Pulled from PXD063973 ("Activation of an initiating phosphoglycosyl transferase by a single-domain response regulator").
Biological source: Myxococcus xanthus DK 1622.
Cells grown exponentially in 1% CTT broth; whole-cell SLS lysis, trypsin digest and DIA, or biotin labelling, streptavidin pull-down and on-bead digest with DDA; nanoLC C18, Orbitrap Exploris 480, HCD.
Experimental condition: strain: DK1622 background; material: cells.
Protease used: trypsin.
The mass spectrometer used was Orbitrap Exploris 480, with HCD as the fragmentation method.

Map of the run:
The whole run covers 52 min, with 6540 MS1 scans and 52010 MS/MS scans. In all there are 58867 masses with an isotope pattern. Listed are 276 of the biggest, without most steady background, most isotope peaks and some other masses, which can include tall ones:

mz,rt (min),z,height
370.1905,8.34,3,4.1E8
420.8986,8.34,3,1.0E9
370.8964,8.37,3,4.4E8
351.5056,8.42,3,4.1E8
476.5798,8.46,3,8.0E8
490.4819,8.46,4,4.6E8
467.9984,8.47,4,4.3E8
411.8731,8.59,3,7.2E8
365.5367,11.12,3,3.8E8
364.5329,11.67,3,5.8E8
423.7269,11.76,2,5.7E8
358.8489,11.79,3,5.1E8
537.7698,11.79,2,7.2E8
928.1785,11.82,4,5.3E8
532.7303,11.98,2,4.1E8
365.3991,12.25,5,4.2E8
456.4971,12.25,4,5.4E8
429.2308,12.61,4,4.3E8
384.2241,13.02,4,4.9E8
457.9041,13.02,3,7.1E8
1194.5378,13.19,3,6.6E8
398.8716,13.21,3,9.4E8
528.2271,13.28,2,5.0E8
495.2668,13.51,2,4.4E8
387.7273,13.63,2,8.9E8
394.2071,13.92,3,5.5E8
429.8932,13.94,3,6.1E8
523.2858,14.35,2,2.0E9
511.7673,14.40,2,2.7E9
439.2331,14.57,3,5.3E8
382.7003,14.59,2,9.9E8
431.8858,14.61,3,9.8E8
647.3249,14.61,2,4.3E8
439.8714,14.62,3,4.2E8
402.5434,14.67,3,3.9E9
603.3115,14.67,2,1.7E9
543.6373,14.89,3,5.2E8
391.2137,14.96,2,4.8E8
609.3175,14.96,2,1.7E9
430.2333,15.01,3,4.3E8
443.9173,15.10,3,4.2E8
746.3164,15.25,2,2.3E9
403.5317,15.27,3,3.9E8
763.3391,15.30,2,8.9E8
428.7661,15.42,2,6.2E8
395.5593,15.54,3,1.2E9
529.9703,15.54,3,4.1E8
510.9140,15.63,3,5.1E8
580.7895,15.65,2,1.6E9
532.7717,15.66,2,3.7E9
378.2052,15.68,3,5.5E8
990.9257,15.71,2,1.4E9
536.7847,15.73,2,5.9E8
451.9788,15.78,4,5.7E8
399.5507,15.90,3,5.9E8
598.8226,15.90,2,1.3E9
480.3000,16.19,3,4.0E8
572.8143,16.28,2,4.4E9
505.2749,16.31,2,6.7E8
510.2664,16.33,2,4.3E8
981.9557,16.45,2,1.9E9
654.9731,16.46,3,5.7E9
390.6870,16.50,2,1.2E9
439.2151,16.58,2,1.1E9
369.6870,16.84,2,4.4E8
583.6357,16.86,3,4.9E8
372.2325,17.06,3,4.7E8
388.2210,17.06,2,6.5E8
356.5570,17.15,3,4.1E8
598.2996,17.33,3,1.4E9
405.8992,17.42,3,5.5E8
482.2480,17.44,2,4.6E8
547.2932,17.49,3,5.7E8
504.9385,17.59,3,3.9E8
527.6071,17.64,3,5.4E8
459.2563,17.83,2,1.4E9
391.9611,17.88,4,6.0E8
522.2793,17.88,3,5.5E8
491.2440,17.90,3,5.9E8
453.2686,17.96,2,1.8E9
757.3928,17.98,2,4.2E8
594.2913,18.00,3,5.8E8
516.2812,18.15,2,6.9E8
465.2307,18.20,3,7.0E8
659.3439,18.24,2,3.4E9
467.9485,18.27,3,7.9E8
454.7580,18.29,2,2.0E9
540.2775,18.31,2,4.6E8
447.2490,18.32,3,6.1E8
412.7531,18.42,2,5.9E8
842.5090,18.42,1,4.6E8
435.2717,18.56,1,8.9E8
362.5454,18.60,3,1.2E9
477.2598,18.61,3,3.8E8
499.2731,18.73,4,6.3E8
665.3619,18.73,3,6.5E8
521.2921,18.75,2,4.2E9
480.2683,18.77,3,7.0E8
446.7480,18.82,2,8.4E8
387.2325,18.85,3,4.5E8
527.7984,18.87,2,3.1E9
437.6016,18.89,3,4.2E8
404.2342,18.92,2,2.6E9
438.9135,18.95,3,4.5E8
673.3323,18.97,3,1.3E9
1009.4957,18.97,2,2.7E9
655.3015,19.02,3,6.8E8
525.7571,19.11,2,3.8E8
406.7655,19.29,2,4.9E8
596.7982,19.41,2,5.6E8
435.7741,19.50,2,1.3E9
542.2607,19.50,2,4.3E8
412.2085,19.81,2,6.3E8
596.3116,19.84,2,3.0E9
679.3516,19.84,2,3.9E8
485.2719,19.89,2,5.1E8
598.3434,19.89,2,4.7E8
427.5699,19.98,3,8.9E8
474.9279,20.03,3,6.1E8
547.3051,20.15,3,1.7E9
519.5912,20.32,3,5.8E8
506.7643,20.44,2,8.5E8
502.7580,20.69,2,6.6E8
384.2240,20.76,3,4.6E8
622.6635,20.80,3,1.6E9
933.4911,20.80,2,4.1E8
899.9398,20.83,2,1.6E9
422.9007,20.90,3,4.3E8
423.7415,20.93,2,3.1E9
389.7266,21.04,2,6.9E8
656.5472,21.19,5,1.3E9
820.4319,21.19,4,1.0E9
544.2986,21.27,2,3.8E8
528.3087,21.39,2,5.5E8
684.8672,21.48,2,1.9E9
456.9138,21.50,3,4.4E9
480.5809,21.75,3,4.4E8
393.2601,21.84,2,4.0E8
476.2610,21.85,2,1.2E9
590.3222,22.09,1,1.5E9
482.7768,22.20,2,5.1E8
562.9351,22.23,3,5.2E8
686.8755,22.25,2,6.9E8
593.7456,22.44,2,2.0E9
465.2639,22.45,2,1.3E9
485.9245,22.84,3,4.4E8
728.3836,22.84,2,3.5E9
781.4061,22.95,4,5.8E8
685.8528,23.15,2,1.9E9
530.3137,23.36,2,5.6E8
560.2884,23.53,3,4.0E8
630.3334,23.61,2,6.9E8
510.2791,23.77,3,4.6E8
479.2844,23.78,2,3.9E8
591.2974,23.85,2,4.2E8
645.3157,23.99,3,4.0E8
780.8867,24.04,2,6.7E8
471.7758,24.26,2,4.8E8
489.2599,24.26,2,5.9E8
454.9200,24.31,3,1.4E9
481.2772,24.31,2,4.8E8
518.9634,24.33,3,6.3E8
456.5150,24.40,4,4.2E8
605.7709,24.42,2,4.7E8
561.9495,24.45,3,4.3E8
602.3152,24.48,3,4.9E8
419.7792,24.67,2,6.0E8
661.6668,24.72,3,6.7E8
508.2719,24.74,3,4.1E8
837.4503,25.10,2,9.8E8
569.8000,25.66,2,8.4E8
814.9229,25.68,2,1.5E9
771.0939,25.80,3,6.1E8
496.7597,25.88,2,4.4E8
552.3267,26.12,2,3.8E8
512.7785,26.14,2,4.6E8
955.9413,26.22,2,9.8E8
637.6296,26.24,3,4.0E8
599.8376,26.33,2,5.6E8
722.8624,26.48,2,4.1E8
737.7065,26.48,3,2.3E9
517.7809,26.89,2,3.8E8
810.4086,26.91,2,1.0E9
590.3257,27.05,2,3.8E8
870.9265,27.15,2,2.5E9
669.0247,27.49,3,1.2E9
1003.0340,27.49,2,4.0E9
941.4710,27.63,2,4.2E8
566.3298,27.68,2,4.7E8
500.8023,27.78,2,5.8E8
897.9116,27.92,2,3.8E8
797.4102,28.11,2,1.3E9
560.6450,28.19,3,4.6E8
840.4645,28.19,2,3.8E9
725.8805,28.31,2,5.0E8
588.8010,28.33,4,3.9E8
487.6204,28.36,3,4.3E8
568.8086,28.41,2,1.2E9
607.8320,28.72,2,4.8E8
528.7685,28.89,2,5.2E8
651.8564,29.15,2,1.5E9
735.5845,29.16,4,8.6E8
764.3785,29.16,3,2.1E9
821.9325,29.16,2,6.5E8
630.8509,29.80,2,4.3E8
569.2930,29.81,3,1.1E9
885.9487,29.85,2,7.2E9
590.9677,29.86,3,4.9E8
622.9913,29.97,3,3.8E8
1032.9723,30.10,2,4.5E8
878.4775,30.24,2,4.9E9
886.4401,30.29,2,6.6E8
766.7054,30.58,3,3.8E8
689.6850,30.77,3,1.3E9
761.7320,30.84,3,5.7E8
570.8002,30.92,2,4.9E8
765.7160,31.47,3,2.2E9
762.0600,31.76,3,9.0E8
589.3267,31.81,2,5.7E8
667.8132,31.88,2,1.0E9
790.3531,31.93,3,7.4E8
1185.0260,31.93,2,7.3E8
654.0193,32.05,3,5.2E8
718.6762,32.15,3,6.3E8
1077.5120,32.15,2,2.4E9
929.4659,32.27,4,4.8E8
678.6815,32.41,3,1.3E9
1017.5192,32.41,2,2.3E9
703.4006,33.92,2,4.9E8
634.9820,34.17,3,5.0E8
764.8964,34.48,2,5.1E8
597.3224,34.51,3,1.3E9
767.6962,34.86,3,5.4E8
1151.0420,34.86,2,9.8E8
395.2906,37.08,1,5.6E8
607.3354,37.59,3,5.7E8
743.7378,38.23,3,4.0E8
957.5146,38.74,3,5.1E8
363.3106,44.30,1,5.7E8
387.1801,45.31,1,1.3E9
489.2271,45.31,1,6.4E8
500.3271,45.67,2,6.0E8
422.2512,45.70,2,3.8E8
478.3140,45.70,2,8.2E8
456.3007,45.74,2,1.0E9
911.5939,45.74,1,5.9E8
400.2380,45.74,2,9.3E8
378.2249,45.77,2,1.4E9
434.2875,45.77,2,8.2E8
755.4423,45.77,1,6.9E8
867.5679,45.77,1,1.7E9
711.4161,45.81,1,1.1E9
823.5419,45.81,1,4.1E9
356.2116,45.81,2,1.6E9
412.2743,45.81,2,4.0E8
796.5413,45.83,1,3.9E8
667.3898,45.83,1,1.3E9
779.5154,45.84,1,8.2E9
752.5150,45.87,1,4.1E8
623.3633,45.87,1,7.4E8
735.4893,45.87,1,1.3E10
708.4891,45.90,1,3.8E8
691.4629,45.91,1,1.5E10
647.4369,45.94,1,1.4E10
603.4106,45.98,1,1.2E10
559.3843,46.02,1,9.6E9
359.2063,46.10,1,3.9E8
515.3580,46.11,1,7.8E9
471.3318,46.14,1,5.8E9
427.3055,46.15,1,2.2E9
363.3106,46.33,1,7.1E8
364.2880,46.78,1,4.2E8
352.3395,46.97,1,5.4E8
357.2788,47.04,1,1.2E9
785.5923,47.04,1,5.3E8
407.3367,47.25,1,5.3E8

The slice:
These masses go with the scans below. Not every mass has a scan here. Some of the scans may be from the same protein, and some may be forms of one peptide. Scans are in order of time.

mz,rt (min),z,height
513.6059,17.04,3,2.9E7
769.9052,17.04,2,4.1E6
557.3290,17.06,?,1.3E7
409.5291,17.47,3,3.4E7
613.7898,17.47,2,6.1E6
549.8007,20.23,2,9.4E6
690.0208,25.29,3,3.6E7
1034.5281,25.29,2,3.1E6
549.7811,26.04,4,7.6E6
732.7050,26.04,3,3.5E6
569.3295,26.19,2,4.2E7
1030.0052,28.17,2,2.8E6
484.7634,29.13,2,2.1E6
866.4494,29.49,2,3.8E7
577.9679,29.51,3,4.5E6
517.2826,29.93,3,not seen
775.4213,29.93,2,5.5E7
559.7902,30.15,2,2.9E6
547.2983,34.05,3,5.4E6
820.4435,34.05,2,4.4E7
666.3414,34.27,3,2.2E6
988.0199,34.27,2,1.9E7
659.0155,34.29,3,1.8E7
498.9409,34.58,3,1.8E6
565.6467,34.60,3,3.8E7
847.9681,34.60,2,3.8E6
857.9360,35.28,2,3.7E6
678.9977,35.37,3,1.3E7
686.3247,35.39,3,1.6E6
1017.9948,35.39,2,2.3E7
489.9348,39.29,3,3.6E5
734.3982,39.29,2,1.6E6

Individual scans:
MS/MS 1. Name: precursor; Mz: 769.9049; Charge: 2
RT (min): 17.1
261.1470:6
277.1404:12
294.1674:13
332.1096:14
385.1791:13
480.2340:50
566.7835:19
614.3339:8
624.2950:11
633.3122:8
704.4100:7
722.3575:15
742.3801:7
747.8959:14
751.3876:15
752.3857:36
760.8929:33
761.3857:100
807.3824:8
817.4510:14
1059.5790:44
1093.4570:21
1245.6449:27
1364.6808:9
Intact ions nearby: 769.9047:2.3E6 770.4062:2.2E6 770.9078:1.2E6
Assignments: 277.14 [b2-NH3]; 294.17 [b2]; 480.23 [b4]; 633.31 [b11^2]; 722.36 [b6]; 760.89 [p-H2O^2]; 761.39 [p-NH3^2]; 817.45 [y7]; 1059.58 [y9]; 1245.64 [y11]; 1364.68 [b12]
Likeliest peptide: HRADLEQTLSNVR 90%

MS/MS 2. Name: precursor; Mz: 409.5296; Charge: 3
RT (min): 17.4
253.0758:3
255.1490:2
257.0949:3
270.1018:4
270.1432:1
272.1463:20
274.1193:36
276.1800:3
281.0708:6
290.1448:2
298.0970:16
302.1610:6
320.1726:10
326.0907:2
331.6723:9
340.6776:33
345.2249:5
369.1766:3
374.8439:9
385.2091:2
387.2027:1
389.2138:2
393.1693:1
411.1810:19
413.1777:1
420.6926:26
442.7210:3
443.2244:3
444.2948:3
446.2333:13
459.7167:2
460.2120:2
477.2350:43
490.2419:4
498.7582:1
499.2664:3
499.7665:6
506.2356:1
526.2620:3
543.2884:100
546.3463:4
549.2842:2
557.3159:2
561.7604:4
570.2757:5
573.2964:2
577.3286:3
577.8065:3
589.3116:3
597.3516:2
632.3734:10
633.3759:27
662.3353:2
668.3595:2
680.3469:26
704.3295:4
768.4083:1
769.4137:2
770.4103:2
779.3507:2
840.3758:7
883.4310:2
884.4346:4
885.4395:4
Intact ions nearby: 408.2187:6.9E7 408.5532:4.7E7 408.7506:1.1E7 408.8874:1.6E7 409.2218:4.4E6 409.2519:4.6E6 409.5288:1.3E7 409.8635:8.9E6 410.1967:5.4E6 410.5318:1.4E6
Assignments: 270.10 [C[+57.0215]H-CO internal]; 272.15 [y5^2]; 274.12 [b2]; 290.14 [y2]; 298.10 [C[+57.0215]H internal]; 331.67 [y6-H2O^2]; 340.68 [y6^2]; 369.18 [PGVD internal]; 387.20 [b3]; 389.21 [y3]; 411.18 [LC[+57.0215]H internal]; 420.69 [y7^2]; 446.23 [y4]; 460.21 [b8-H2O^2]; 477.24 [y8^2]; 526.26 [y5-NH3]; 543.29 [y5]; 561.76 [y9-NH3^2]; 570.28 [y9^2]; 662.34 [y6-H2O]; 680.35 [y6]; 840.38 [y7]
Likeliest peptide: SWLC[+57.0215]HPGVDR 99%

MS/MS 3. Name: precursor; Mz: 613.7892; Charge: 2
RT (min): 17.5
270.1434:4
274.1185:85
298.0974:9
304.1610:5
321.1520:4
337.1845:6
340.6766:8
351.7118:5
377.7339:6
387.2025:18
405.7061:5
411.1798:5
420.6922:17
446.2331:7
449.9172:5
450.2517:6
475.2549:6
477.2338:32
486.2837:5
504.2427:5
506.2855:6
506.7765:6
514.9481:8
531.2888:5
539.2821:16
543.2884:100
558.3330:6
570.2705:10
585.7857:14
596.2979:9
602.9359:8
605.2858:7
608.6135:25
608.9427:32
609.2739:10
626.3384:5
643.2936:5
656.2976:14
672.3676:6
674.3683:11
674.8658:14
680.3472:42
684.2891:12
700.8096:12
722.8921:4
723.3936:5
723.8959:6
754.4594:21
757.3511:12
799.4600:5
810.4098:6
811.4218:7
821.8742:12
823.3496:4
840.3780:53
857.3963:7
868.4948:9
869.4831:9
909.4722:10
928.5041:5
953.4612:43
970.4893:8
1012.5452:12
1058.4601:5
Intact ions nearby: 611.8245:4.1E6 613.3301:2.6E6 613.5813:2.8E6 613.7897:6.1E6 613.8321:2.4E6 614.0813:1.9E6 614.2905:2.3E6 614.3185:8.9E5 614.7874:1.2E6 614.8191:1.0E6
Same neutral mass as scan 2, at another charge and at about the same time. The peaks in common include scan 2's y4, y5, y6, y6^2, y7, y7^2, y8^2 and y9^2.
Assignments: 274.12 [b2]; 298.10 [C[+57.0215]H internal]; 340.68 [y6^2]; 387.20 [b3]; 411.18 [LC[+57.0215]H internal]; 420.69 [y7^2]; 446.23 [y4]; 477.23 [y8^2]; 543.29 [y5]; 570.27 [y9^2]; 656.30 [a5]; 680.35 [y6]; 684.29 [b5]; 823.35 [y7-NH3]; 840.38 [y7]; 953.46 [y8]
Likeliest peptide: SWLC[+57.0215]HPGVDR 99%

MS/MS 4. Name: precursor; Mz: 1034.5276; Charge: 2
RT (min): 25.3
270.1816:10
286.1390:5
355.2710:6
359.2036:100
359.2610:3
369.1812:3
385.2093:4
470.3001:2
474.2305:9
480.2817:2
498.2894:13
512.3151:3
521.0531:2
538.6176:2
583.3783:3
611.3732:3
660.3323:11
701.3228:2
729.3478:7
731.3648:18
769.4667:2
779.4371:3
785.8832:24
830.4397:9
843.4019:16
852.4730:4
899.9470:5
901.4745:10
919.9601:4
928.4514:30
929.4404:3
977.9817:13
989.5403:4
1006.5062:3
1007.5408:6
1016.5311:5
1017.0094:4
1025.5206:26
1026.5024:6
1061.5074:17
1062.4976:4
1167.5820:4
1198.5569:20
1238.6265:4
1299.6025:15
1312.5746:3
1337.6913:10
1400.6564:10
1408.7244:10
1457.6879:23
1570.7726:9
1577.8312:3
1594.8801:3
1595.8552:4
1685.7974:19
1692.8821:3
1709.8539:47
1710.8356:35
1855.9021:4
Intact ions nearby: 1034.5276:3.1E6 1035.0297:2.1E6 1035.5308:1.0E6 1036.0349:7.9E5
Assignments: 270.18 [b3]; 286.14 [GID internal]; 359.20 [y3]; 385.21 [VGID internal]; 470.30 [a5]; 474.23 [y4]; 480.28 [b5-H2O]; 498.29 [b5]; 583.38 [a6]; 611.37 [b6]; 660.33 [y6]; 729.35 [y14^2]; 731.36 [y7]; 785.88 [y15^2]; 830.44 [y8]; 843.40 [y16^2]; 852.47 [b9-H2O]; 899.95 [y17^2]; 901.47 [y9]; 928.45 [y18^2]; 977.98 [y19^2]; 989.54 [b10-H2O]; 1007.54 [b10]; 1025.52 [p-H2O^2]; 1061.51 [y10]; 1167.58 [b11]; 1198.56 [y11]; 1238.63 [b12]; 1299.60 [y12]; 1337.69 [b13]; 1400.66 [y13]; 1408.72 [b14]; 1457.69 [y14]; 1570.77 [y15]; 1685.80 [y16]; 1709.85 [b17]; 1855.90 [y18]
Likeliest peptide: IVGIDLGTTHC[+57.0215]AVASVDPSR 99%

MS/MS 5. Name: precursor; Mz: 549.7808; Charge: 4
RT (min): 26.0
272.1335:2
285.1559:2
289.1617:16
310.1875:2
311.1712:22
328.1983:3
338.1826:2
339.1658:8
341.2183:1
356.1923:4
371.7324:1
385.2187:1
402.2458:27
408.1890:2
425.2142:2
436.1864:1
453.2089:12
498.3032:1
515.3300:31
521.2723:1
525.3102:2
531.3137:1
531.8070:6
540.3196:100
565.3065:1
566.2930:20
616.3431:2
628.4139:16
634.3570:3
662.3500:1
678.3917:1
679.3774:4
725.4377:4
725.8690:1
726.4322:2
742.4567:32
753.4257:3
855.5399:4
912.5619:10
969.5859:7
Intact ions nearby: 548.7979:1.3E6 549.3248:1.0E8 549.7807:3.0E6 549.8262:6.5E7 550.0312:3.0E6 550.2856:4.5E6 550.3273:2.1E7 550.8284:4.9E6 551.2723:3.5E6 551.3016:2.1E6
Assignments: 616.34 [y6]
Likeliest peptide: RLAVGDHLMLGGDNMDAALAR 60%

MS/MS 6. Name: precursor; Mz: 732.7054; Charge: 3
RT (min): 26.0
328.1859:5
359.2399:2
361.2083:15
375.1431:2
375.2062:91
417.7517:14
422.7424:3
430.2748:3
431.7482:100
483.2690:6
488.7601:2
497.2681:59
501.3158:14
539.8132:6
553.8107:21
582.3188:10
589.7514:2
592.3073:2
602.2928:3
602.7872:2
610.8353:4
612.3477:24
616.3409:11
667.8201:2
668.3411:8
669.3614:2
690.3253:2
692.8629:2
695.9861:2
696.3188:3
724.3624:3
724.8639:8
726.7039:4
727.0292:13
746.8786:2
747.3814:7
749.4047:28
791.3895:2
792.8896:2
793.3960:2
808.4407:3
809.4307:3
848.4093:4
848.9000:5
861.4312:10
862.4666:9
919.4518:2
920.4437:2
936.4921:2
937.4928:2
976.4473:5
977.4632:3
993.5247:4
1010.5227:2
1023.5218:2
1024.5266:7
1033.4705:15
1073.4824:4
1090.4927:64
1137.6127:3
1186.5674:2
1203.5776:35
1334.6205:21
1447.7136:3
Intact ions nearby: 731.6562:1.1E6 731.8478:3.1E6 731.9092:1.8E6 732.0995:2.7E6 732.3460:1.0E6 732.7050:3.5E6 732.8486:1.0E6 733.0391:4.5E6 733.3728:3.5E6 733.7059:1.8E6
Assignments: 359.24 [y3]; 375.21 [b7^2]; 422.74 [b8-H2O^2]; 430.27 [y4]; 431.75 [b8^2]; 488.76 [b9-NH3^2]; 497.27 [b9^2]; 501.32 [y5]; 553.81 [b10^2]; 582.32 [b11^2]; 602.29 [y12^2]; 610.84 [b12^2]; 612.35 [b6]; 616.34 [y6]; 667.82 [y13^2]; 668.34 [b13^2]; 724.36 [y14^2]; 726.70 [p-H2O^3]; 727.03 [p-NH3^3]; 747.38 [y7]; 749.40 [b7]; 792.89 [y15^2]; 793.40 [y15^2 iso1]; 848.41 [b16^2]; 861.43 [y8]; 919.45 [b18^2]; 976.45 [y9]; 993.52 [b9]; 1033.47 [y10]; 1073.48 [y11-NH3]; 1090.49 [y11]; 1186.57 [y12-NH3]; 1203.58 [y12]; 1334.62 [y13]; 1447.71 [y14]
Likeliest peptide: RLAVGDHLMLGGDNMDAALAR 99%

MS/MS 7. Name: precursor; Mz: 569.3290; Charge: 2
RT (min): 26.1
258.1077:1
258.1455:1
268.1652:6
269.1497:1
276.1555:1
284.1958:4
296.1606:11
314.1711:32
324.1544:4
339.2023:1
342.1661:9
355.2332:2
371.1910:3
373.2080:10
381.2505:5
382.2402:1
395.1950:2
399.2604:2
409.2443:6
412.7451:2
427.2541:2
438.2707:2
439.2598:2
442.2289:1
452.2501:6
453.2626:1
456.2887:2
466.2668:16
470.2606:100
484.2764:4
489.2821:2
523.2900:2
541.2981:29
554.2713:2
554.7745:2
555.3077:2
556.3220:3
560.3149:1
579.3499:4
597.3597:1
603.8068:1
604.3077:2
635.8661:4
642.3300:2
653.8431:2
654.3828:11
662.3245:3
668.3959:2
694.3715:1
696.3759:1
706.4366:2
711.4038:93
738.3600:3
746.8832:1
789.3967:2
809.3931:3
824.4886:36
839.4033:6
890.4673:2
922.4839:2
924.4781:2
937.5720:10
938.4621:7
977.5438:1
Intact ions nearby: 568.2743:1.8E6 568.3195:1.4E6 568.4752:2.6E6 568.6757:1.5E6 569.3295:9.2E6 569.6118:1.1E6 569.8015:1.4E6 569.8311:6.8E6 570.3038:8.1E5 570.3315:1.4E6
Assignments: 258.15 [y2-H2O]; 276.16 [y2]; 284.20 [LLG internal]; 296.16 [b3-H2O]; 314.17 [b3]; 324.15 [PPE internal]; 339.20 [GLAP internal]; 355.23 [ALLG internal]; 373.21 [y3]; 395.20 [APPE internal]; 399.26 [a4]; 409.24 [b4-H2O]; 412.75 [y8^2]; 427.25 [b4]; 452.25 [y4-H2O]; 466.27 [b5-H2O]; 470.26 [y4]; 484.28 [b5]; 523.29 [y5-H2O]; 541.30 [y5]; 579.35 [b6-H2O]; 597.36 [b6]; 654.38 [y6]; 668.40 [b7]; 694.37 [y7-NH3]; 711.40 [y7]; 824.49 [y8]; 937.57 [y9]
Likeliest peptide: EALLGLAPPEK 99%

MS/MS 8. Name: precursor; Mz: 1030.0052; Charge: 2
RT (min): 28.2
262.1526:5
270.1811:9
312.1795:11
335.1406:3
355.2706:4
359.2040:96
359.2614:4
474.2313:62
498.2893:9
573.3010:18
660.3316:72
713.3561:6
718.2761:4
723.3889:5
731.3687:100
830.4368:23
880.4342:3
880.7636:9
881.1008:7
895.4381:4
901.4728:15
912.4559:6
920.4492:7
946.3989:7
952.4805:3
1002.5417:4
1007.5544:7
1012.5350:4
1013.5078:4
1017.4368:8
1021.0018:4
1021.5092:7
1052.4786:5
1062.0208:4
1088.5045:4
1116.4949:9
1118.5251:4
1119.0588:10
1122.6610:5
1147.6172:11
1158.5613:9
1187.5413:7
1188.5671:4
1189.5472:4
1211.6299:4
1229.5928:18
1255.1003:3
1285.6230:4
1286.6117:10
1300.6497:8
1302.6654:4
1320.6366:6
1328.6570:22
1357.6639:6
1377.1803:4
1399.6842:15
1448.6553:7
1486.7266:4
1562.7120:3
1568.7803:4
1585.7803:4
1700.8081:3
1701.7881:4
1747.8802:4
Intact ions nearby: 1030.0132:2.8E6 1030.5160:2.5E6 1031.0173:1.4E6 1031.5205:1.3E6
Compared with scan 4, the neutral mass is about 9.04 Da lighter. The peaks in common include that scan's b5, b10, y3, y4, y6, y7, y8 and y9. Shifted by that mass: that scan's b11 to 1158.56, b12 to 1229.59, b13 to 1328.66, b14 to 1399.68, b17 to 1700.81.
Assignments: 262.15 [y2]; 270.18 [b3]; 359.20 [y3]; 474.23 [y4]; 498.29 [b5]; 573.30 [y5]; 660.33 [y6]; 713.36 [y7-H2O]; 731.37 [y7]; 830.44 [y8]; 895.44 [y17^2]; 901.47 [y9]; 1007.55 [b10]; 1021.00 [p-H2O^2]; 1021.51 [p-NH3^2]; 1052.48 [y10]; 1158.56 [b11]; 1189.55 [y11]; 1229.59 [b12]; 1328.66 [b13]; 1399.68 [b14]; 1448.66 [y14]; 1486.73 [b15]; 1585.78 [b16]; 1700.81 [b17]
Likeliest peptide: IVGIDLGTTHC[+47.9847]AVASVDPSR 90%

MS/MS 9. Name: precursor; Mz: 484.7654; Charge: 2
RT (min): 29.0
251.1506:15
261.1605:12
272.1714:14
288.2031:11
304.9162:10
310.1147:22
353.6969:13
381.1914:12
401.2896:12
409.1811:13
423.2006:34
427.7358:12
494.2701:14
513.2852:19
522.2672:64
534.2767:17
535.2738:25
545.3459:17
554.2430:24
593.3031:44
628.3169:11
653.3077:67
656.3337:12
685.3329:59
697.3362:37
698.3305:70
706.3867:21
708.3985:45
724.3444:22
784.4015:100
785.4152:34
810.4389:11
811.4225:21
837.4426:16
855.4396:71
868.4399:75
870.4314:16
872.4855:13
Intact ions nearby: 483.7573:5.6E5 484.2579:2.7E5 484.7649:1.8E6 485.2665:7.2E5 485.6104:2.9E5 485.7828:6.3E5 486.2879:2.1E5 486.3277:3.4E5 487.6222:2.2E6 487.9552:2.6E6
Assignments: 310.11 [GDH internal]; 353.70 [b7^2]; 409.18 [VGDH internal]; 423.20 [GDHL internal]; 513.29 [y4]; 593.30 [b6]; 628.32 [y5]; 685.33 [y6]; 706.39 [b7]; 784.40 [y7]; 855.44 [y8]
Likeliest peptide: LAVGDHLML 99%

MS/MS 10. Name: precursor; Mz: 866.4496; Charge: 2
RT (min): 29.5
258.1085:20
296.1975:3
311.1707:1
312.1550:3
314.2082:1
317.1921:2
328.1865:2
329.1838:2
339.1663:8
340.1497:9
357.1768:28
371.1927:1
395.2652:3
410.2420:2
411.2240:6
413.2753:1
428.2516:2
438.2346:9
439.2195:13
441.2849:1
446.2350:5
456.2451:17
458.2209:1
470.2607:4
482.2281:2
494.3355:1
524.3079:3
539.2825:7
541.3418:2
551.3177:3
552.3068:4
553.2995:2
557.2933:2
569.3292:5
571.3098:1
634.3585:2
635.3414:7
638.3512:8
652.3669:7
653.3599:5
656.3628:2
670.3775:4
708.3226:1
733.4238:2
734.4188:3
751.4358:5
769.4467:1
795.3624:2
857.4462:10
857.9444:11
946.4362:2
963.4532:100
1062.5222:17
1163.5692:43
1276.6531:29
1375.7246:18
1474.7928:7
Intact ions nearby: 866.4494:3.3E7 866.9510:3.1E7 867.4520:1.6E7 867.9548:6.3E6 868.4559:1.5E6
Assignments: 258.11 [b2]; 296.20 [VIT-H2O internal]; 314.21 [VIT internal]; 317.19 [y3]; 328.19 [EVV internal]; 329.18 [a3]; 339.17 [b3-H2O]; 340.15 [b3-NH3]; 357.18 [b3]; 413.28 [VVIT internal]; 428.25 [a4]; 438.23 [b4-H2O]; 439.22 [b4-NH3]; 446.24 [y4]; 456.25 [b4]; 482.23 [y9^2]; 551.32 [b5-H2O]; 552.31 [b5-NH3]; 569.33 [b5]; 652.37 [b6-H2O]; 670.38 [b6]; 751.44 [b7-H2O]; 769.45 [b7]; 795.36 [y7]; 857.45 [p-H2O^2]; 857.94 [p-H2O^2 iso1]; 963.45 [y9]; 1062.52 [y10]; 1163.57 [y11]; 1276.65 [y12]; 1375.72 [y13]; 1474.79 [y14]
Likeliest peptide: QEVVITVPASFDEAAR 99%

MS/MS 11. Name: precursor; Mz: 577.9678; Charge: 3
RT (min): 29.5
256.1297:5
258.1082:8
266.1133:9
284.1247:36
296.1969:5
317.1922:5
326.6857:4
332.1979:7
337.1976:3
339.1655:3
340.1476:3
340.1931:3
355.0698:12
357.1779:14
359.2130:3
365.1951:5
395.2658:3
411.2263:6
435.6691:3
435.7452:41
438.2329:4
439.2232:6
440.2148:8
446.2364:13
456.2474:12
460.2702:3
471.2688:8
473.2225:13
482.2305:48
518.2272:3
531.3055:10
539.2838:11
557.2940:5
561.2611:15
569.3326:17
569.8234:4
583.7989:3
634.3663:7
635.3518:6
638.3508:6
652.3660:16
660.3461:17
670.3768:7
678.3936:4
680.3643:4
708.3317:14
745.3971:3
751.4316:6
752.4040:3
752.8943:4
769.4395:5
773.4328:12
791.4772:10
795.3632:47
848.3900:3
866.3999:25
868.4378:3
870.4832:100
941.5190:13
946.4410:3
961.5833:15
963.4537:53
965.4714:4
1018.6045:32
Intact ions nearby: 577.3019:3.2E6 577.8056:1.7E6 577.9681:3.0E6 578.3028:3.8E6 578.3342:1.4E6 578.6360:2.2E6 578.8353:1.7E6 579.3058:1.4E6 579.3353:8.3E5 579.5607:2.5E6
The same neutral mass as scan 10, at another charge and at about the same time. The peaks in common include scan 10's b5, b6, b7, y3, y4, y7, y9 and y9^2.
Assignments: 256.13 [PAS internal]; 258.11 [b2]; 317.19 [y3]; 339.17 [b3-H2O]; 340.15 [b3-NH3]; 357.18 [b3]; 438.23 [b4-H2O]; 439.22 [b4-NH3]; 446.24 [y4]; 456.25 [b4]; 473.22 [y9-H2O^2]; 482.23 [y9^2]; 518.23 [PASFD internal]; 561.26 [y5]; 569.33 [b5]; 652.37 [b6-H2O]; 670.38 [b6]; 708.33 [y6]; 751.43 [b7-H2O]; 769.44 [b7]; 795.36 [y7]; 848.39 [y8-H2O]; 866.40 [y8]; 963.45 [y9]
Likeliest peptide: QEVVITVPASFDEAAR 99%
Probably co-isolated: HGGILQYVLR, 2+, precursor 578.33. Ions: 365.20 [b4]; 678.39 [y5]; 791.48 [y6]; 961.58 [y8]; 1018.60 [y9]

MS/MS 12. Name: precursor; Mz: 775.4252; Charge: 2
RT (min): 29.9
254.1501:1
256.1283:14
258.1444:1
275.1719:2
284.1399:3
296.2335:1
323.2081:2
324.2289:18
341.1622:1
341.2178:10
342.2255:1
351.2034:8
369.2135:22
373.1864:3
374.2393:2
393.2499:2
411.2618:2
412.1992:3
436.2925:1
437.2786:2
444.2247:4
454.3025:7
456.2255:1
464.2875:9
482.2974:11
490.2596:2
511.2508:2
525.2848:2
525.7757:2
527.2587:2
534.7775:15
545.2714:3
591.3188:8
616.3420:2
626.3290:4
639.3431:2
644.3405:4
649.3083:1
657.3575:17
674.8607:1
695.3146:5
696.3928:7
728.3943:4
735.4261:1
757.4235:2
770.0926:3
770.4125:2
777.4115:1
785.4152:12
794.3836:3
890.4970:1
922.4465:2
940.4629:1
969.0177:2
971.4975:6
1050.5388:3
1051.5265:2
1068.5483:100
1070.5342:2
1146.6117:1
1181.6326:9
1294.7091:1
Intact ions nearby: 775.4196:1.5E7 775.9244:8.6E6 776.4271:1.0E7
Assignments: 256.13 [b3]; 258.14 [y2-NH3]; 275.17 [y2]; 284.14 [PW internal]; 324.23 [PIL internal]; 341.16 [PWG internal]; 341.22 [a4]; 351.20 [b4-H2O]; 369.21 [b4]; 374.24 [y3]; 412.20 [PWGA internal]; 454.30 [a5]; 464.29 [b5-H2O]; 482.30 [b5]; 511.25 [PADVQ internal]; 525.78 [y10-H2O^2]; 534.78 [y10^2]; 591.32 [y11^2]; 639.34 [y6-H2O]; 657.36 [y6]; 696.39 [y13^2]; 728.39 [y7]; 785.42 [y8]; 971.50 [y9]; 1050.54 [y10-H2O]; 1051.53 [y10-NH3]; 1068.55 [y10]; 1181.63 [y11]; 1294.71 [y12]
Likeliest peptide: SAPILPWGAPADVQK 99%

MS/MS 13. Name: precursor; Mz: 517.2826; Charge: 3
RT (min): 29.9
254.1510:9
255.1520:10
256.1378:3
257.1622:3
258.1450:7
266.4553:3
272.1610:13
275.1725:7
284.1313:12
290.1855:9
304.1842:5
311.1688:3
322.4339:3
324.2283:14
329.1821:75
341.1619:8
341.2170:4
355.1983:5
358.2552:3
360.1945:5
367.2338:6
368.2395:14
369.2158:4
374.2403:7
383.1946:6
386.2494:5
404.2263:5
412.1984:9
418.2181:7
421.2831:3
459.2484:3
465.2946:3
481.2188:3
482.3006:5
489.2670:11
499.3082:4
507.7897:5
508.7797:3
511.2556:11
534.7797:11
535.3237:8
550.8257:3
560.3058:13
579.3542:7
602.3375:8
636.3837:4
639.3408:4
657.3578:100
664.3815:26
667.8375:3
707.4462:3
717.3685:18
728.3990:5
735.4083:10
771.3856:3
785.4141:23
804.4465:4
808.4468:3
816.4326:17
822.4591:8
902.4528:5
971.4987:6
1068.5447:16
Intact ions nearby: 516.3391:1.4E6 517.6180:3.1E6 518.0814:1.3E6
Same neutral mass as scan 12, at another charge and at about the same time. Recurring here: scan 12's y2, y3, y6, y7, y8, y9, y10 and y10^2.
Assignments: 257.16 [y2-H2O]; 258.15 [y2-NH3]; 275.17 [y2]; 324.23 [PIL internal]; 329.18 [y6^2]; 341.16 [PWG internal]; 341.22 [a4]; 369.22 [b4]; 374.24 [y3]; 383.19 [PADV internal]; 412.20 [PWGA internal]; 421.28 [PILP internal]; 482.30 [b5]; 489.27 [y4]; 511.26 [PADVQ internal]; 534.78 [y10^2]; 560.31 [y5]; 579.35 [b6]; 639.34 [y6-H2O]; 657.36 [y6]; 664.38 [PILPWG internal]; 728.40 [y7]; 785.41 [y8]; 804.45 [b8-H2O]; 822.46 [b8]; 971.50 [y9]; 1068.54 [y10]
Likeliest peptide: SAPILPWGAPADVQK 99%

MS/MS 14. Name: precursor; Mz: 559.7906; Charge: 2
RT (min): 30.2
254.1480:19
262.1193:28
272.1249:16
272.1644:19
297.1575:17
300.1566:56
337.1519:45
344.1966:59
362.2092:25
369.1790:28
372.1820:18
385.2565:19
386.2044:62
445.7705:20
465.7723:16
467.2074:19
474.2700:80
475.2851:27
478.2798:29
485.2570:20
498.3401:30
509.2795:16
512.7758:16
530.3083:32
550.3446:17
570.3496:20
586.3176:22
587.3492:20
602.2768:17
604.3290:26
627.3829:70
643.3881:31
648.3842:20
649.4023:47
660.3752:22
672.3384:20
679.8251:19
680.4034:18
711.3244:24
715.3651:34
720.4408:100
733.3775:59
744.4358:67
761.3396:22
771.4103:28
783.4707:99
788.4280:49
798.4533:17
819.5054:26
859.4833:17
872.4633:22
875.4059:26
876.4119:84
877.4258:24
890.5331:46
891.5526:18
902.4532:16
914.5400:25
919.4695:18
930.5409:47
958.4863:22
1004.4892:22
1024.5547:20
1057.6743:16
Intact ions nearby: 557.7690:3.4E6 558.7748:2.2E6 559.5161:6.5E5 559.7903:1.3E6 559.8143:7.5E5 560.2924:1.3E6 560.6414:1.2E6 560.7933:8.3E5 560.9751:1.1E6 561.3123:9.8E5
Assignments: 272.12 [y3-NH3]; 344.20 [b3-H2O]; 362.21 [b3]; 369.18 [y4-NH3]; 386.20 [y4]; 475.29 [b4]; 586.32 [b5-H2O]; 604.33 [b5]; 715.37 [b6-H2O]; 733.38 [b6]; 958.49 [b8]
Likeliest peptide: FTLLEEPQAA 99%

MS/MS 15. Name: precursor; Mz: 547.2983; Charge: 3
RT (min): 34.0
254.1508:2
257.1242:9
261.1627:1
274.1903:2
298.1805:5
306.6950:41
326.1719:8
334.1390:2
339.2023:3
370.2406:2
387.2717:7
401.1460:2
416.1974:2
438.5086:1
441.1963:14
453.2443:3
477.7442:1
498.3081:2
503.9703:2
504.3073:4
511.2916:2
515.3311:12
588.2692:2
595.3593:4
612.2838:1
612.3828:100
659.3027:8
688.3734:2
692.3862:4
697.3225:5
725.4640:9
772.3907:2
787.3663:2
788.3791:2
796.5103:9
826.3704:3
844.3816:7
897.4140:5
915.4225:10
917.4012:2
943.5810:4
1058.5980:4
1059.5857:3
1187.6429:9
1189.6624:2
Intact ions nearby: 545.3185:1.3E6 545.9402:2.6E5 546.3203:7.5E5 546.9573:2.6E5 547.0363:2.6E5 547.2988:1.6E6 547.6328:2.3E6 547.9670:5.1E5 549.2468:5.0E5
Assignments: 257.12 [b4]; 274.19 [y2]; 298.18 [y5-NH3^2]; 306.70 [y5^2]; 326.17 [PVE internal]; 334.14 [DFA internal]; 339.20 [LPQ internal]; 370.24 [y3-NH3]; 387.27 [y3]; 441.20 [PVED internal]; 453.24 [b6]; 498.31 [y4-NH3]; 515.33 [y4]; 588.27 [PVEDF internal]; 595.36 [y5-NH3]; 612.38 [y5]; 659.30 [PVEDFA internal]; 692.39 [y12^2]; 697.32 [b8]; 725.46 [y6]; 796.51 [y7]; 826.37 [b9-H2O]; 844.38 [b9]; 897.41 [b10-H2O]; 915.42 [b10]; 943.58 [y8]; 1058.60 [y9]; 1187.64 [y10]
Likeliest peptide: GAGAPVEDFALPQLVR 99%

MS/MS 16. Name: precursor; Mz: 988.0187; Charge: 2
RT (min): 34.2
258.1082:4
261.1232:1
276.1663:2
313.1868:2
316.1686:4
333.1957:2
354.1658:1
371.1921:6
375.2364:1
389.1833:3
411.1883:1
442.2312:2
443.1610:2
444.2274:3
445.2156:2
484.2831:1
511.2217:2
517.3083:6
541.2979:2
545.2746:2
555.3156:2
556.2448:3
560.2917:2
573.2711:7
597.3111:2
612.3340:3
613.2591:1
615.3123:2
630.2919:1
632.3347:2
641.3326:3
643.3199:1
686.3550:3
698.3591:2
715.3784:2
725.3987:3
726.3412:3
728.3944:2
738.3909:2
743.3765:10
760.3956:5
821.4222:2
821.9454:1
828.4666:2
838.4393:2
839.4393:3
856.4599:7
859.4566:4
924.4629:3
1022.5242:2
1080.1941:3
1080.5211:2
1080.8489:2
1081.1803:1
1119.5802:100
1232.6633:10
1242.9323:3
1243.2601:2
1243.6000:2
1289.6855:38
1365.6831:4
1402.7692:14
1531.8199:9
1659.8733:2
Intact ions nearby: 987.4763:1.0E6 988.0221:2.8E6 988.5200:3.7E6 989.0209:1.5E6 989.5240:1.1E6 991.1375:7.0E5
Assignments: 258.11 [QE internal]; 261.12 [PY internal]; 276.17 [y2]; 313.19 [ALQ internal]; 316.17 [b3]; 371.19 [LQE internal]; 375.24 [y3]; 442.23 [ALQE internal]; 444.23 [b4]; 517.31 [y5]; 545.27 [a5]; 556.24 [b5-NH3]; 560.29 [y10^2]; 573.27 [b5]; 615.31 [y6-NH3]; 632.33 [y6]; 686.36 [b6]; 715.38 [a7]; 743.38 [b7]; 760.40 [y7]; 828.47 [a8]; 839.44 [b8-NH3]; 856.46 [b8]; 859.46 [y8]; 1022.52 [y9]; 1119.58 [y10]; 1232.66 [y11]; 1289.69 [y12]; 1402.77 [y13]; 1531.82 [y14]; 1659.87 [y15]
Likeliest peptide: MALQELGLPYVQDAAVTR 99%

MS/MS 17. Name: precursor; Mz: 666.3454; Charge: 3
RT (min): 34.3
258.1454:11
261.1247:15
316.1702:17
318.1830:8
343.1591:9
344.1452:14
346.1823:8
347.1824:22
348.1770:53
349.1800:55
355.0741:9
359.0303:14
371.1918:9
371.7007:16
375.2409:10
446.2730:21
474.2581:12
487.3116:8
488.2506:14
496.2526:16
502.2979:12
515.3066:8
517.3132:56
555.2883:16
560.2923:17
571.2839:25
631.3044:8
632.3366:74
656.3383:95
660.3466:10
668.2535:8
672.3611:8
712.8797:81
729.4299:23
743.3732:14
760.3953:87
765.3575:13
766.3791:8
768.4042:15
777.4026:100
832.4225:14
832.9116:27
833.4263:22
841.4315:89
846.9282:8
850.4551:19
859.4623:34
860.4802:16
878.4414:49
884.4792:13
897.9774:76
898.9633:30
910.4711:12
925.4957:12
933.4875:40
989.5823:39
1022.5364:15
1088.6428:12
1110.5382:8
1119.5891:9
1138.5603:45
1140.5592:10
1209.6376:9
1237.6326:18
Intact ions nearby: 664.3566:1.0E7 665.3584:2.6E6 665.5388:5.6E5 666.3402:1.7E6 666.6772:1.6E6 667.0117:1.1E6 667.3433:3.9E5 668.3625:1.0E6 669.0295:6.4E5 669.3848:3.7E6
Assignments: no ion series assigned
Likeliest peptide: no reliable match

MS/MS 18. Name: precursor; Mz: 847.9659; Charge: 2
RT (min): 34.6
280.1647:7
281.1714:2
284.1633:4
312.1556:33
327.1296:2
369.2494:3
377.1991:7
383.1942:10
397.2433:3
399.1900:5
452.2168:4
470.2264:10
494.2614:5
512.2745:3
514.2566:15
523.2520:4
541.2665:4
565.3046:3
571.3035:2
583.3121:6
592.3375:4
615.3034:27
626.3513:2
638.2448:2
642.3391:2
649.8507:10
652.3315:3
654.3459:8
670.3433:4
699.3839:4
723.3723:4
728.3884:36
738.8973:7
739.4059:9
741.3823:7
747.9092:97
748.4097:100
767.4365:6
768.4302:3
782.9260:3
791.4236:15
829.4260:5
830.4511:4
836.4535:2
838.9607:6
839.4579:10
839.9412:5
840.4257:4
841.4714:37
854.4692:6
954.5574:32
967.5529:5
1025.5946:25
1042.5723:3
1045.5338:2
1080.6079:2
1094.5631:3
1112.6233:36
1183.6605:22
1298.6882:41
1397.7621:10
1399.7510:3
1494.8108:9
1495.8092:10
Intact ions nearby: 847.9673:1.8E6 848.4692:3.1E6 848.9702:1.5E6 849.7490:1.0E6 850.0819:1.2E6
Assignments: 280.16 [b3-H2O]; 284.16 [SPV internal]; 312.16 [PVD internal]; 369.25 [a4]; 377.20 [y3]; 383.19 [PVDA internal]; 397.24 [b4]; 399.19 [SPVD internal]; 470.23 [PVDAS internal]; 494.26 [b5-H2O]; 512.27 [b5]; 514.26 [y4]; 541.27 [PVDASA internal]; 565.30 [b6-H2O]; 583.31 [b6]; 592.34 [y11^2]; 615.30 [y5]; 649.85 [y12^2]; 652.33 [b7-H2O]; 670.34 [b7]; 699.38 [y13^2]; 723.37 [b8-H2O]; 728.39 [y6]; 738.90 [y14-H2O^2]; 739.41 [y14-NH3^2]; 741.38 [b8]; 747.91 [y14^2]; 748.41 [y14^2 iso1]; 791.42 [y15^2]; 836.45 [b9-H2O]; 838.96 [p-H2O^2]; 839.46 [p-NH3^2]; 841.47 [y7]; 854.47 [b9]; 954.56 [y8]; 967.55 [b10]; 1025.59 [y9]; 1112.62 [y10]; 1183.66 [y11]; 1298.69 [y12]; 1397.76 [y13]; 1494.81 [y14]; 1495.81 [y14 iso1]
Likeliest peptide: LSPVDASALLLTHMAR 99%

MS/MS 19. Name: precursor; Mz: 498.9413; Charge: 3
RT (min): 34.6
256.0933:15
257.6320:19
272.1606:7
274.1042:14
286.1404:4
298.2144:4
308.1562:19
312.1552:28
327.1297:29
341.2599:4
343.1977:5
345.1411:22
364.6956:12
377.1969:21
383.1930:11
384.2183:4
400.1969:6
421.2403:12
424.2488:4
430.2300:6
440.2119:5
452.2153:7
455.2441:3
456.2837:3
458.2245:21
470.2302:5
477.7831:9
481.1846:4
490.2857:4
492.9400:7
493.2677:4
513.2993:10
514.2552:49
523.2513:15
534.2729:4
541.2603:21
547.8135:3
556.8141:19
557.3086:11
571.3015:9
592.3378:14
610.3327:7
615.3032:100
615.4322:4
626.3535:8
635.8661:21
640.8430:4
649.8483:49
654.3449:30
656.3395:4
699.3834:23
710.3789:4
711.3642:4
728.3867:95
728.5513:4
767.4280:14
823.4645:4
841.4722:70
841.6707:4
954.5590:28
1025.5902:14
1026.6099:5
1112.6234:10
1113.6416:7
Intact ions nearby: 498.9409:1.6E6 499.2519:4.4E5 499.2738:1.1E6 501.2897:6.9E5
Compared with scan 18, this peptide measures about 200.12 Da lighter. The two peak together, so the shorter may have broken off the longer in the ion source. Shared peaks include that scan's y6, y7, y8, y9, y10, y11^2, y12^2 and y13^2. Shifted by that mass: scan 18's b5 to 312.16 (b3 here), b6 to 383.19 (b4 here), b7 to 470.23 (b5 here), b8 to 541.26 (b6 here), b9 to 654.34 (b7 here).
Assignments: 256.09 [DAS-H2O internal]; 257.63 [y4^2]; 272.16 [SAL internal]; 274.10 [DAS internal]; 286.14 [VDA internal]; 298.21 [ALL internal]; 308.16 [y5^2]; 312.16 [b3]; 343.20 [ASAL internal]; 345.14 [DASA internal]; 364.70 [y6^2]; 377.20 [y3]; 383.19 [b4]; 421.24 [y7^2]; 452.22 [b5-H2O]; 470.23 [b5]; 477.78 [y8^2]; 492.94 [p-H2O^3]; 493.27 [p-NH3^3]; 513.30 [y9^2]; 514.26 [y4]; 523.25 [b6-H2O]; 541.26 [b6]; 547.81 [y10-H2O^2]; 556.81 [y10^2]; 592.34 [y11^2]; 615.30 [y5]; 626.35 [a7]; 640.84 [y12-H2O^2]; 649.85 [y12^2]; 654.34 [b7]; 699.38 [y13^2]; 710.38 [y6-H2O]; 711.36 [y6-NH3]; 728.39 [y6]; 767.43 [b8]; 823.46 [y7-H2O]; 841.47 [y7]; 954.56 [y8]; 1025.59 [y9]; 1112.62 [y10]
Likeliest peptide: PVDASALLLTHMAR 99%

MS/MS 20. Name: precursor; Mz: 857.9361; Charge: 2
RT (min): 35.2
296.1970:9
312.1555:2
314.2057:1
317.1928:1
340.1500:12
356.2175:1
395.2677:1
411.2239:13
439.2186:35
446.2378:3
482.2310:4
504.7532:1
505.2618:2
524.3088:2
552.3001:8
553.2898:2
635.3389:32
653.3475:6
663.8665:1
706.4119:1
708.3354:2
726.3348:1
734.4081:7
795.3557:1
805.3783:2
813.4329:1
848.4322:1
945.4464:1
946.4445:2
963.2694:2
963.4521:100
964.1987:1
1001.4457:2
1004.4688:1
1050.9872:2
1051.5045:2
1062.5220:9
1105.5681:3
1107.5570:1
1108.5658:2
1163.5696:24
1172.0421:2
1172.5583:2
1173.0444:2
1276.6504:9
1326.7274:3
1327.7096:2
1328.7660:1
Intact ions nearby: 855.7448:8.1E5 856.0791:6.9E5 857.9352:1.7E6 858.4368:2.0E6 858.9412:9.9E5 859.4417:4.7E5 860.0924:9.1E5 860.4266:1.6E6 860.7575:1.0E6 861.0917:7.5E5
Compared with scan 11, this peptide measures about 17.02 Da lighter. Shared peaks include scan 11's y3, y4, y6, y7, y9 and y9^2. Shifted by that mass: that scan's b3 to 340.15, b4 to 439.22, b5 to 552.30, b6 to 653.35.
Assignments: 296.20 [VIT-H2O internal]; 312.16 [a3]; 314.21 [VIT internal]; 317.19 [y3]; 340.15 [b3]; 411.22 [a4]; 439.22 [b4]; 446.24 [y4]; 482.23 [y9^2]; 524.31 [a5]; 552.30 [b5]; 635.34 [b6-H2O]; 653.35 [b6]; 708.34 [y6]; 734.41 [b7-H2O]; 795.36 [y7]; 945.45 [y9-H2O]; 963.45 [y9]; 1062.52 [y10]; 1163.57 [y11]; 1276.65 [y12]
Likeliest peptide: [-17.0265]-QEVVITVPASFDEAAR 99%

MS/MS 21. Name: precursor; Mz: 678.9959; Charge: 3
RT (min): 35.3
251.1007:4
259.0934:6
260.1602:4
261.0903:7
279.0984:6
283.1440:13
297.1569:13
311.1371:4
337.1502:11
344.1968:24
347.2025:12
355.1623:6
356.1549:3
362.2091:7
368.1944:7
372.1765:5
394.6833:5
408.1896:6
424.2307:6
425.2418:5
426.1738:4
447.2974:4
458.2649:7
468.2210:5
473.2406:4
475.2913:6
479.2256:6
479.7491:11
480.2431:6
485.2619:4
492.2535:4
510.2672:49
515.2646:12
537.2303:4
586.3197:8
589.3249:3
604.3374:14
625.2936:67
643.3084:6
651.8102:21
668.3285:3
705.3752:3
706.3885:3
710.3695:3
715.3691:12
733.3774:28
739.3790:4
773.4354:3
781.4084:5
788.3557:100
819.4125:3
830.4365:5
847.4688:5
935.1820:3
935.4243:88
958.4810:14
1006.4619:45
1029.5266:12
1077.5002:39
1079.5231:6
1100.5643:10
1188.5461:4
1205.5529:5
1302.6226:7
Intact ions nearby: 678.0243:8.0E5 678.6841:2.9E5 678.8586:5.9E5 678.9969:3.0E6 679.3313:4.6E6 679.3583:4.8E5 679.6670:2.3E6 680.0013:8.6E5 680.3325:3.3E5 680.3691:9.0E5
Relative to scan 14, this peptide measures about 916.40 Da heavier. Recurring here: scan 14's b3, b4, b5, b6 and b8. Shifted by that mass: that scan's y4 to 1302.62 (y11 here).
Assignments: 251.10 [YD-CO internal]; 259.09 [EE internal]; 279.10 [YD internal]; 283.14 [FY-CO internal]; 297.16 [PQA internal]; 311.14 [FY internal]; 337.15 [EPQ-H2O internal]; 344.20 [b3-H2O]; 347.20 [y3]; 355.16 [EPQ internal]; 362.21 [b3]; 368.19 [PQAA internal]; 372.18 [LEE internal]; 394.68 [y6^2]; 447.30 [a4]; 468.22 [y7^2]; 475.29 [b4]; 485.26 [LLEE internal]; 492.25 [y4-H2O]; 510.27 [y4]; 515.26 [PQAAF internal]; 586.32 [b5-H2O]; 604.34 [b5]; 625.29 [y5]; 651.81 [y11^2]; 715.37 [b6-H2O]; 733.38 [b6]; 788.36 [y6]; 830.44 [b7]; 935.42 [y7]; 958.48 [b8]; 1006.46 [y8]; 1029.53 [b9]; 1077.50 [y9]; 1100.56 [b10]; 1188.55 [y10-NH3]; 1205.55 [y10]; 1302.62 [y11]
Likeliest peptide: FTLLEEPQAAFYDYTAR 99%

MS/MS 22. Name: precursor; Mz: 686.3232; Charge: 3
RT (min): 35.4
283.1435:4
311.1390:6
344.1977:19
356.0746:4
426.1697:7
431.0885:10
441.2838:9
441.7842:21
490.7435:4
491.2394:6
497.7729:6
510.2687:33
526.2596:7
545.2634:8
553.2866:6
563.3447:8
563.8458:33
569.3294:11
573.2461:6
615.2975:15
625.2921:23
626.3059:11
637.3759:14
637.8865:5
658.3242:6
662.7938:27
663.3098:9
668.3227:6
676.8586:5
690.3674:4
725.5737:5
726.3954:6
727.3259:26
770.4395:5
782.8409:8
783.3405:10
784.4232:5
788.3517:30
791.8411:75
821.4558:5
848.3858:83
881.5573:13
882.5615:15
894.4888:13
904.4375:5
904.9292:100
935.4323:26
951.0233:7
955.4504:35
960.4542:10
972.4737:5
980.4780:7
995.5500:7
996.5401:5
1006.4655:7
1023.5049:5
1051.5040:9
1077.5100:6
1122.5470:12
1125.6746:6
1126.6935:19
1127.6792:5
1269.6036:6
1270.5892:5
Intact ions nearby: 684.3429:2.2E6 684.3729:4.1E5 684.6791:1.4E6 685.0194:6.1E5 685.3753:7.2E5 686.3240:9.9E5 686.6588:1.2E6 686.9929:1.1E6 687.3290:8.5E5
Relative to scan 21, the neutral mass is about 21.98 Da heavier. The peaks in common include scan 21's y4, y5, y6, y7, y8 and y9. Moved by the same mass: scan 21's b8 to 980.48, b9 to 1051.50, b10 to 1122.55.
Assignments: 283.14 [FY-CO internal]; 311.14 [FY internal]; 344.20 [b3-H2O]; 426.17 [FYD internal]; 510.27 [y4]; 625.29 [y5]; 727.33 [y12^2]; 782.84 [y13-H2O^2]; 783.34 [y13-NH3^2]; 788.35 [y6]; 791.84 [y13^2]; 848.39 [y14^2]; 904.93 [y15^2]; 935.43 [y7]; 955.45 [y16^2]; 980.48 [b8]; 1006.47 [y8]; 1051.50 [b9]; 1077.51 [y9]; 1122.55 [b10]; 1269.60 [b11]
Likeliest peptide: FTLLEEPQAAFYDYTAR with a sodium ion in place of a proton (+21.982 Da) (unlocalised) 90%

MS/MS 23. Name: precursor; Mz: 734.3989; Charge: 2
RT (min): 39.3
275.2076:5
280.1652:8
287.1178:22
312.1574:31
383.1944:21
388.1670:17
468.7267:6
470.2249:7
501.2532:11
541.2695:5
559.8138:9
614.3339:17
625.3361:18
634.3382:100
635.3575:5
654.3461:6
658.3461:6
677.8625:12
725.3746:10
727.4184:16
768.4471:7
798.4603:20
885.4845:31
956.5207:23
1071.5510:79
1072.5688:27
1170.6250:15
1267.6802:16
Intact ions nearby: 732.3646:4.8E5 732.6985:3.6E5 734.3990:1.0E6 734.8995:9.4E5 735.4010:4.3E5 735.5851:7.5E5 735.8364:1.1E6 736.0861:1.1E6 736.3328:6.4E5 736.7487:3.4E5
Against scan 18, the neutral mass is about 227.13 Da lighter. Moved by the same mass: that scan's y4 to 287.12 (y2 here), y5 to 388.17 (y3 here), y6 to 501.25 (y4 here), y7 to 614.33 (y5 here), y8 to 727.42 (y6 here).
Assignments: 280.17 [b3-H2O]; 287.12 [y2]; 312.16 [PVD internal]; 383.19 [PVDA internal]; 388.17 [y3]; 470.22 [PVDAS internal]; 501.25 [y4]; 614.33 [y5]; 625.34 [y12-H2O^2]; 634.34 [y12^2]; 677.86 [y13^2]; 727.42 [y6]; 798.46 [y7]; 885.48 [y8]; 956.52 [y9]; 1071.55 [y10]; 1170.63 [y11]; 1267.68 [y12]
Likeliest peptide: LSPVDASALLLTHM 99%

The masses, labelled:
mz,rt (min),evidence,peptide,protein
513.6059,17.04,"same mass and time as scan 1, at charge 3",HRADLEQTLSNVR,Heat shock protein 70 family protein (Q1D1K0)
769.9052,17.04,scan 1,HRADLEQTLSNVR,Heat shock protein 70 family protein (Q1D1K0)
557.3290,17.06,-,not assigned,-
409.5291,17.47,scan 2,SWLC[+57.0215]HPGVDR,Heat shock protein 70 family protein (Q1D1K0)
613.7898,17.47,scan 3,SWLC[+57.0215]HPGVDR,Heat shock protein 70 family protein (Q1D1K0)
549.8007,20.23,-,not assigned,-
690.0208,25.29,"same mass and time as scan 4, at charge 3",IVGIDLGTTHC[+57.0215]AVASVDPSR,Heat shock protein 70 family protein (Q1D1K0)
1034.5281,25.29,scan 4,IVGIDLGTTHC[+57.0215]AVASVDPSR,Heat shock protein 70 family protein (Q1D1K0)
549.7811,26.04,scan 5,RLAVGDHLMLGGDNMDAALAR (uncertain),"Heat shock protein 70 family protein (Q1D1K0), if the peptide is right"
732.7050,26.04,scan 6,RLAVGDHLMLGGDNMDAALAR,Heat shock protein 70 family protein (Q1D1K0)
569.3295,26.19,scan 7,EALLGLAPPEK,Heat shock protein 70 family protein (Q1D1K0)
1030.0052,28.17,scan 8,IVGIDLGTTHC[+47.9847]AVASVDPSR,Heat shock protein 70 family protein (Q1D1K0)
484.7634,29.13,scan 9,LAVGDHLML,Heat shock protein 70 family protein (Q1D1K0)
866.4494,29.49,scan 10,QEVVITVPASFDEAAR,Heat shock protein 70 family protein (Q1D1K0)
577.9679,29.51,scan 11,QEVVITVPASFDEAAR,Heat shock protein 70 family protein (Q1D1K0)
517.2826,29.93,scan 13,SAPILPWGAPADVQK,Heat shock protein 70 family protein (Q1D1K0)
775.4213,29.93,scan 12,SAPILPWGAPADVQK,Heat shock protein 70 family protein (Q1D1K0)
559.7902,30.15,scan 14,FTLLEEPQAA,Heat shock protein 70 family protein (Q1D1K0)
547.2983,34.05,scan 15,GAGAPVEDFALPQLVR,Heat shock protein 70 family protein (Q1D1K0)
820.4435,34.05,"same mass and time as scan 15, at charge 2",GAGAPVEDFALPQLVR,Heat shock protein 70 family protein (Q1D1K0)
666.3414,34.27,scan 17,not assigned,-
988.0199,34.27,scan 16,MALQELGLPYVQDAAVTR,Heat shock protein 70 family protein (Q1D1K0)
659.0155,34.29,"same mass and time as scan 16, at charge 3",MALQELGLPYVQDAAVTR,Heat shock protein 70 family protein (Q1D1K0)
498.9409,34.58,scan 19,PVDASALLLTHMAR,Heat shock protein 70 family protein (Q1D1K0)
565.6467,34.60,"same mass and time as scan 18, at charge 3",LSPVDASALLLTHMAR,Heat shock protein 70 family protein (Q1D1K0)
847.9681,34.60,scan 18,LSPVDASALLLTHMAR,Heat shock protein 70 family protein (Q1D1K0)
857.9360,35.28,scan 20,[-17.0265]-QEVVITVPASFDEAAR,Heat shock protein 70 family protein (Q1D1K0)
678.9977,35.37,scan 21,FTLLEEPQAAFYDYTAR,Heat shock protein 70 family protein (Q1D1K0)
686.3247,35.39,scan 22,FTLLEEPQAAFYDYTAR with a sodium ion in place of a proton (+21.982 Da); the site is not settled,Heat shock protein 70 family protein (Q1D1K0)
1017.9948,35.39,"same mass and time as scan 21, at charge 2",FTLLEEPQAAFYDYTAR,Heat shock protein 70 family protein (Q1D1K0)
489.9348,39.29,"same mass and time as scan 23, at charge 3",LSPVDASALLLTHM,Heat shock protein 70 family protein (Q1D1K0)
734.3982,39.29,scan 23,LSPVDASALLLTHM,Heat shock protein 70 family protein (Q1D1K0)

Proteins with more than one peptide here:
- Scans 1, 2, 3, 4, 6, 7, 8, 9, 10, 11, 12, 13, 14, 15, 16, 18, 19, 20, 21, 22 and 23: 15 peptides of Heat shock protein 70 family protein (MXAN_5323, Q1D1K0). These scans cover residues 3-38, 99-139, 153-168, 183-212, 242-262, 292-302 and 352-369 of its 925 residues. Scan 5 may belong here too.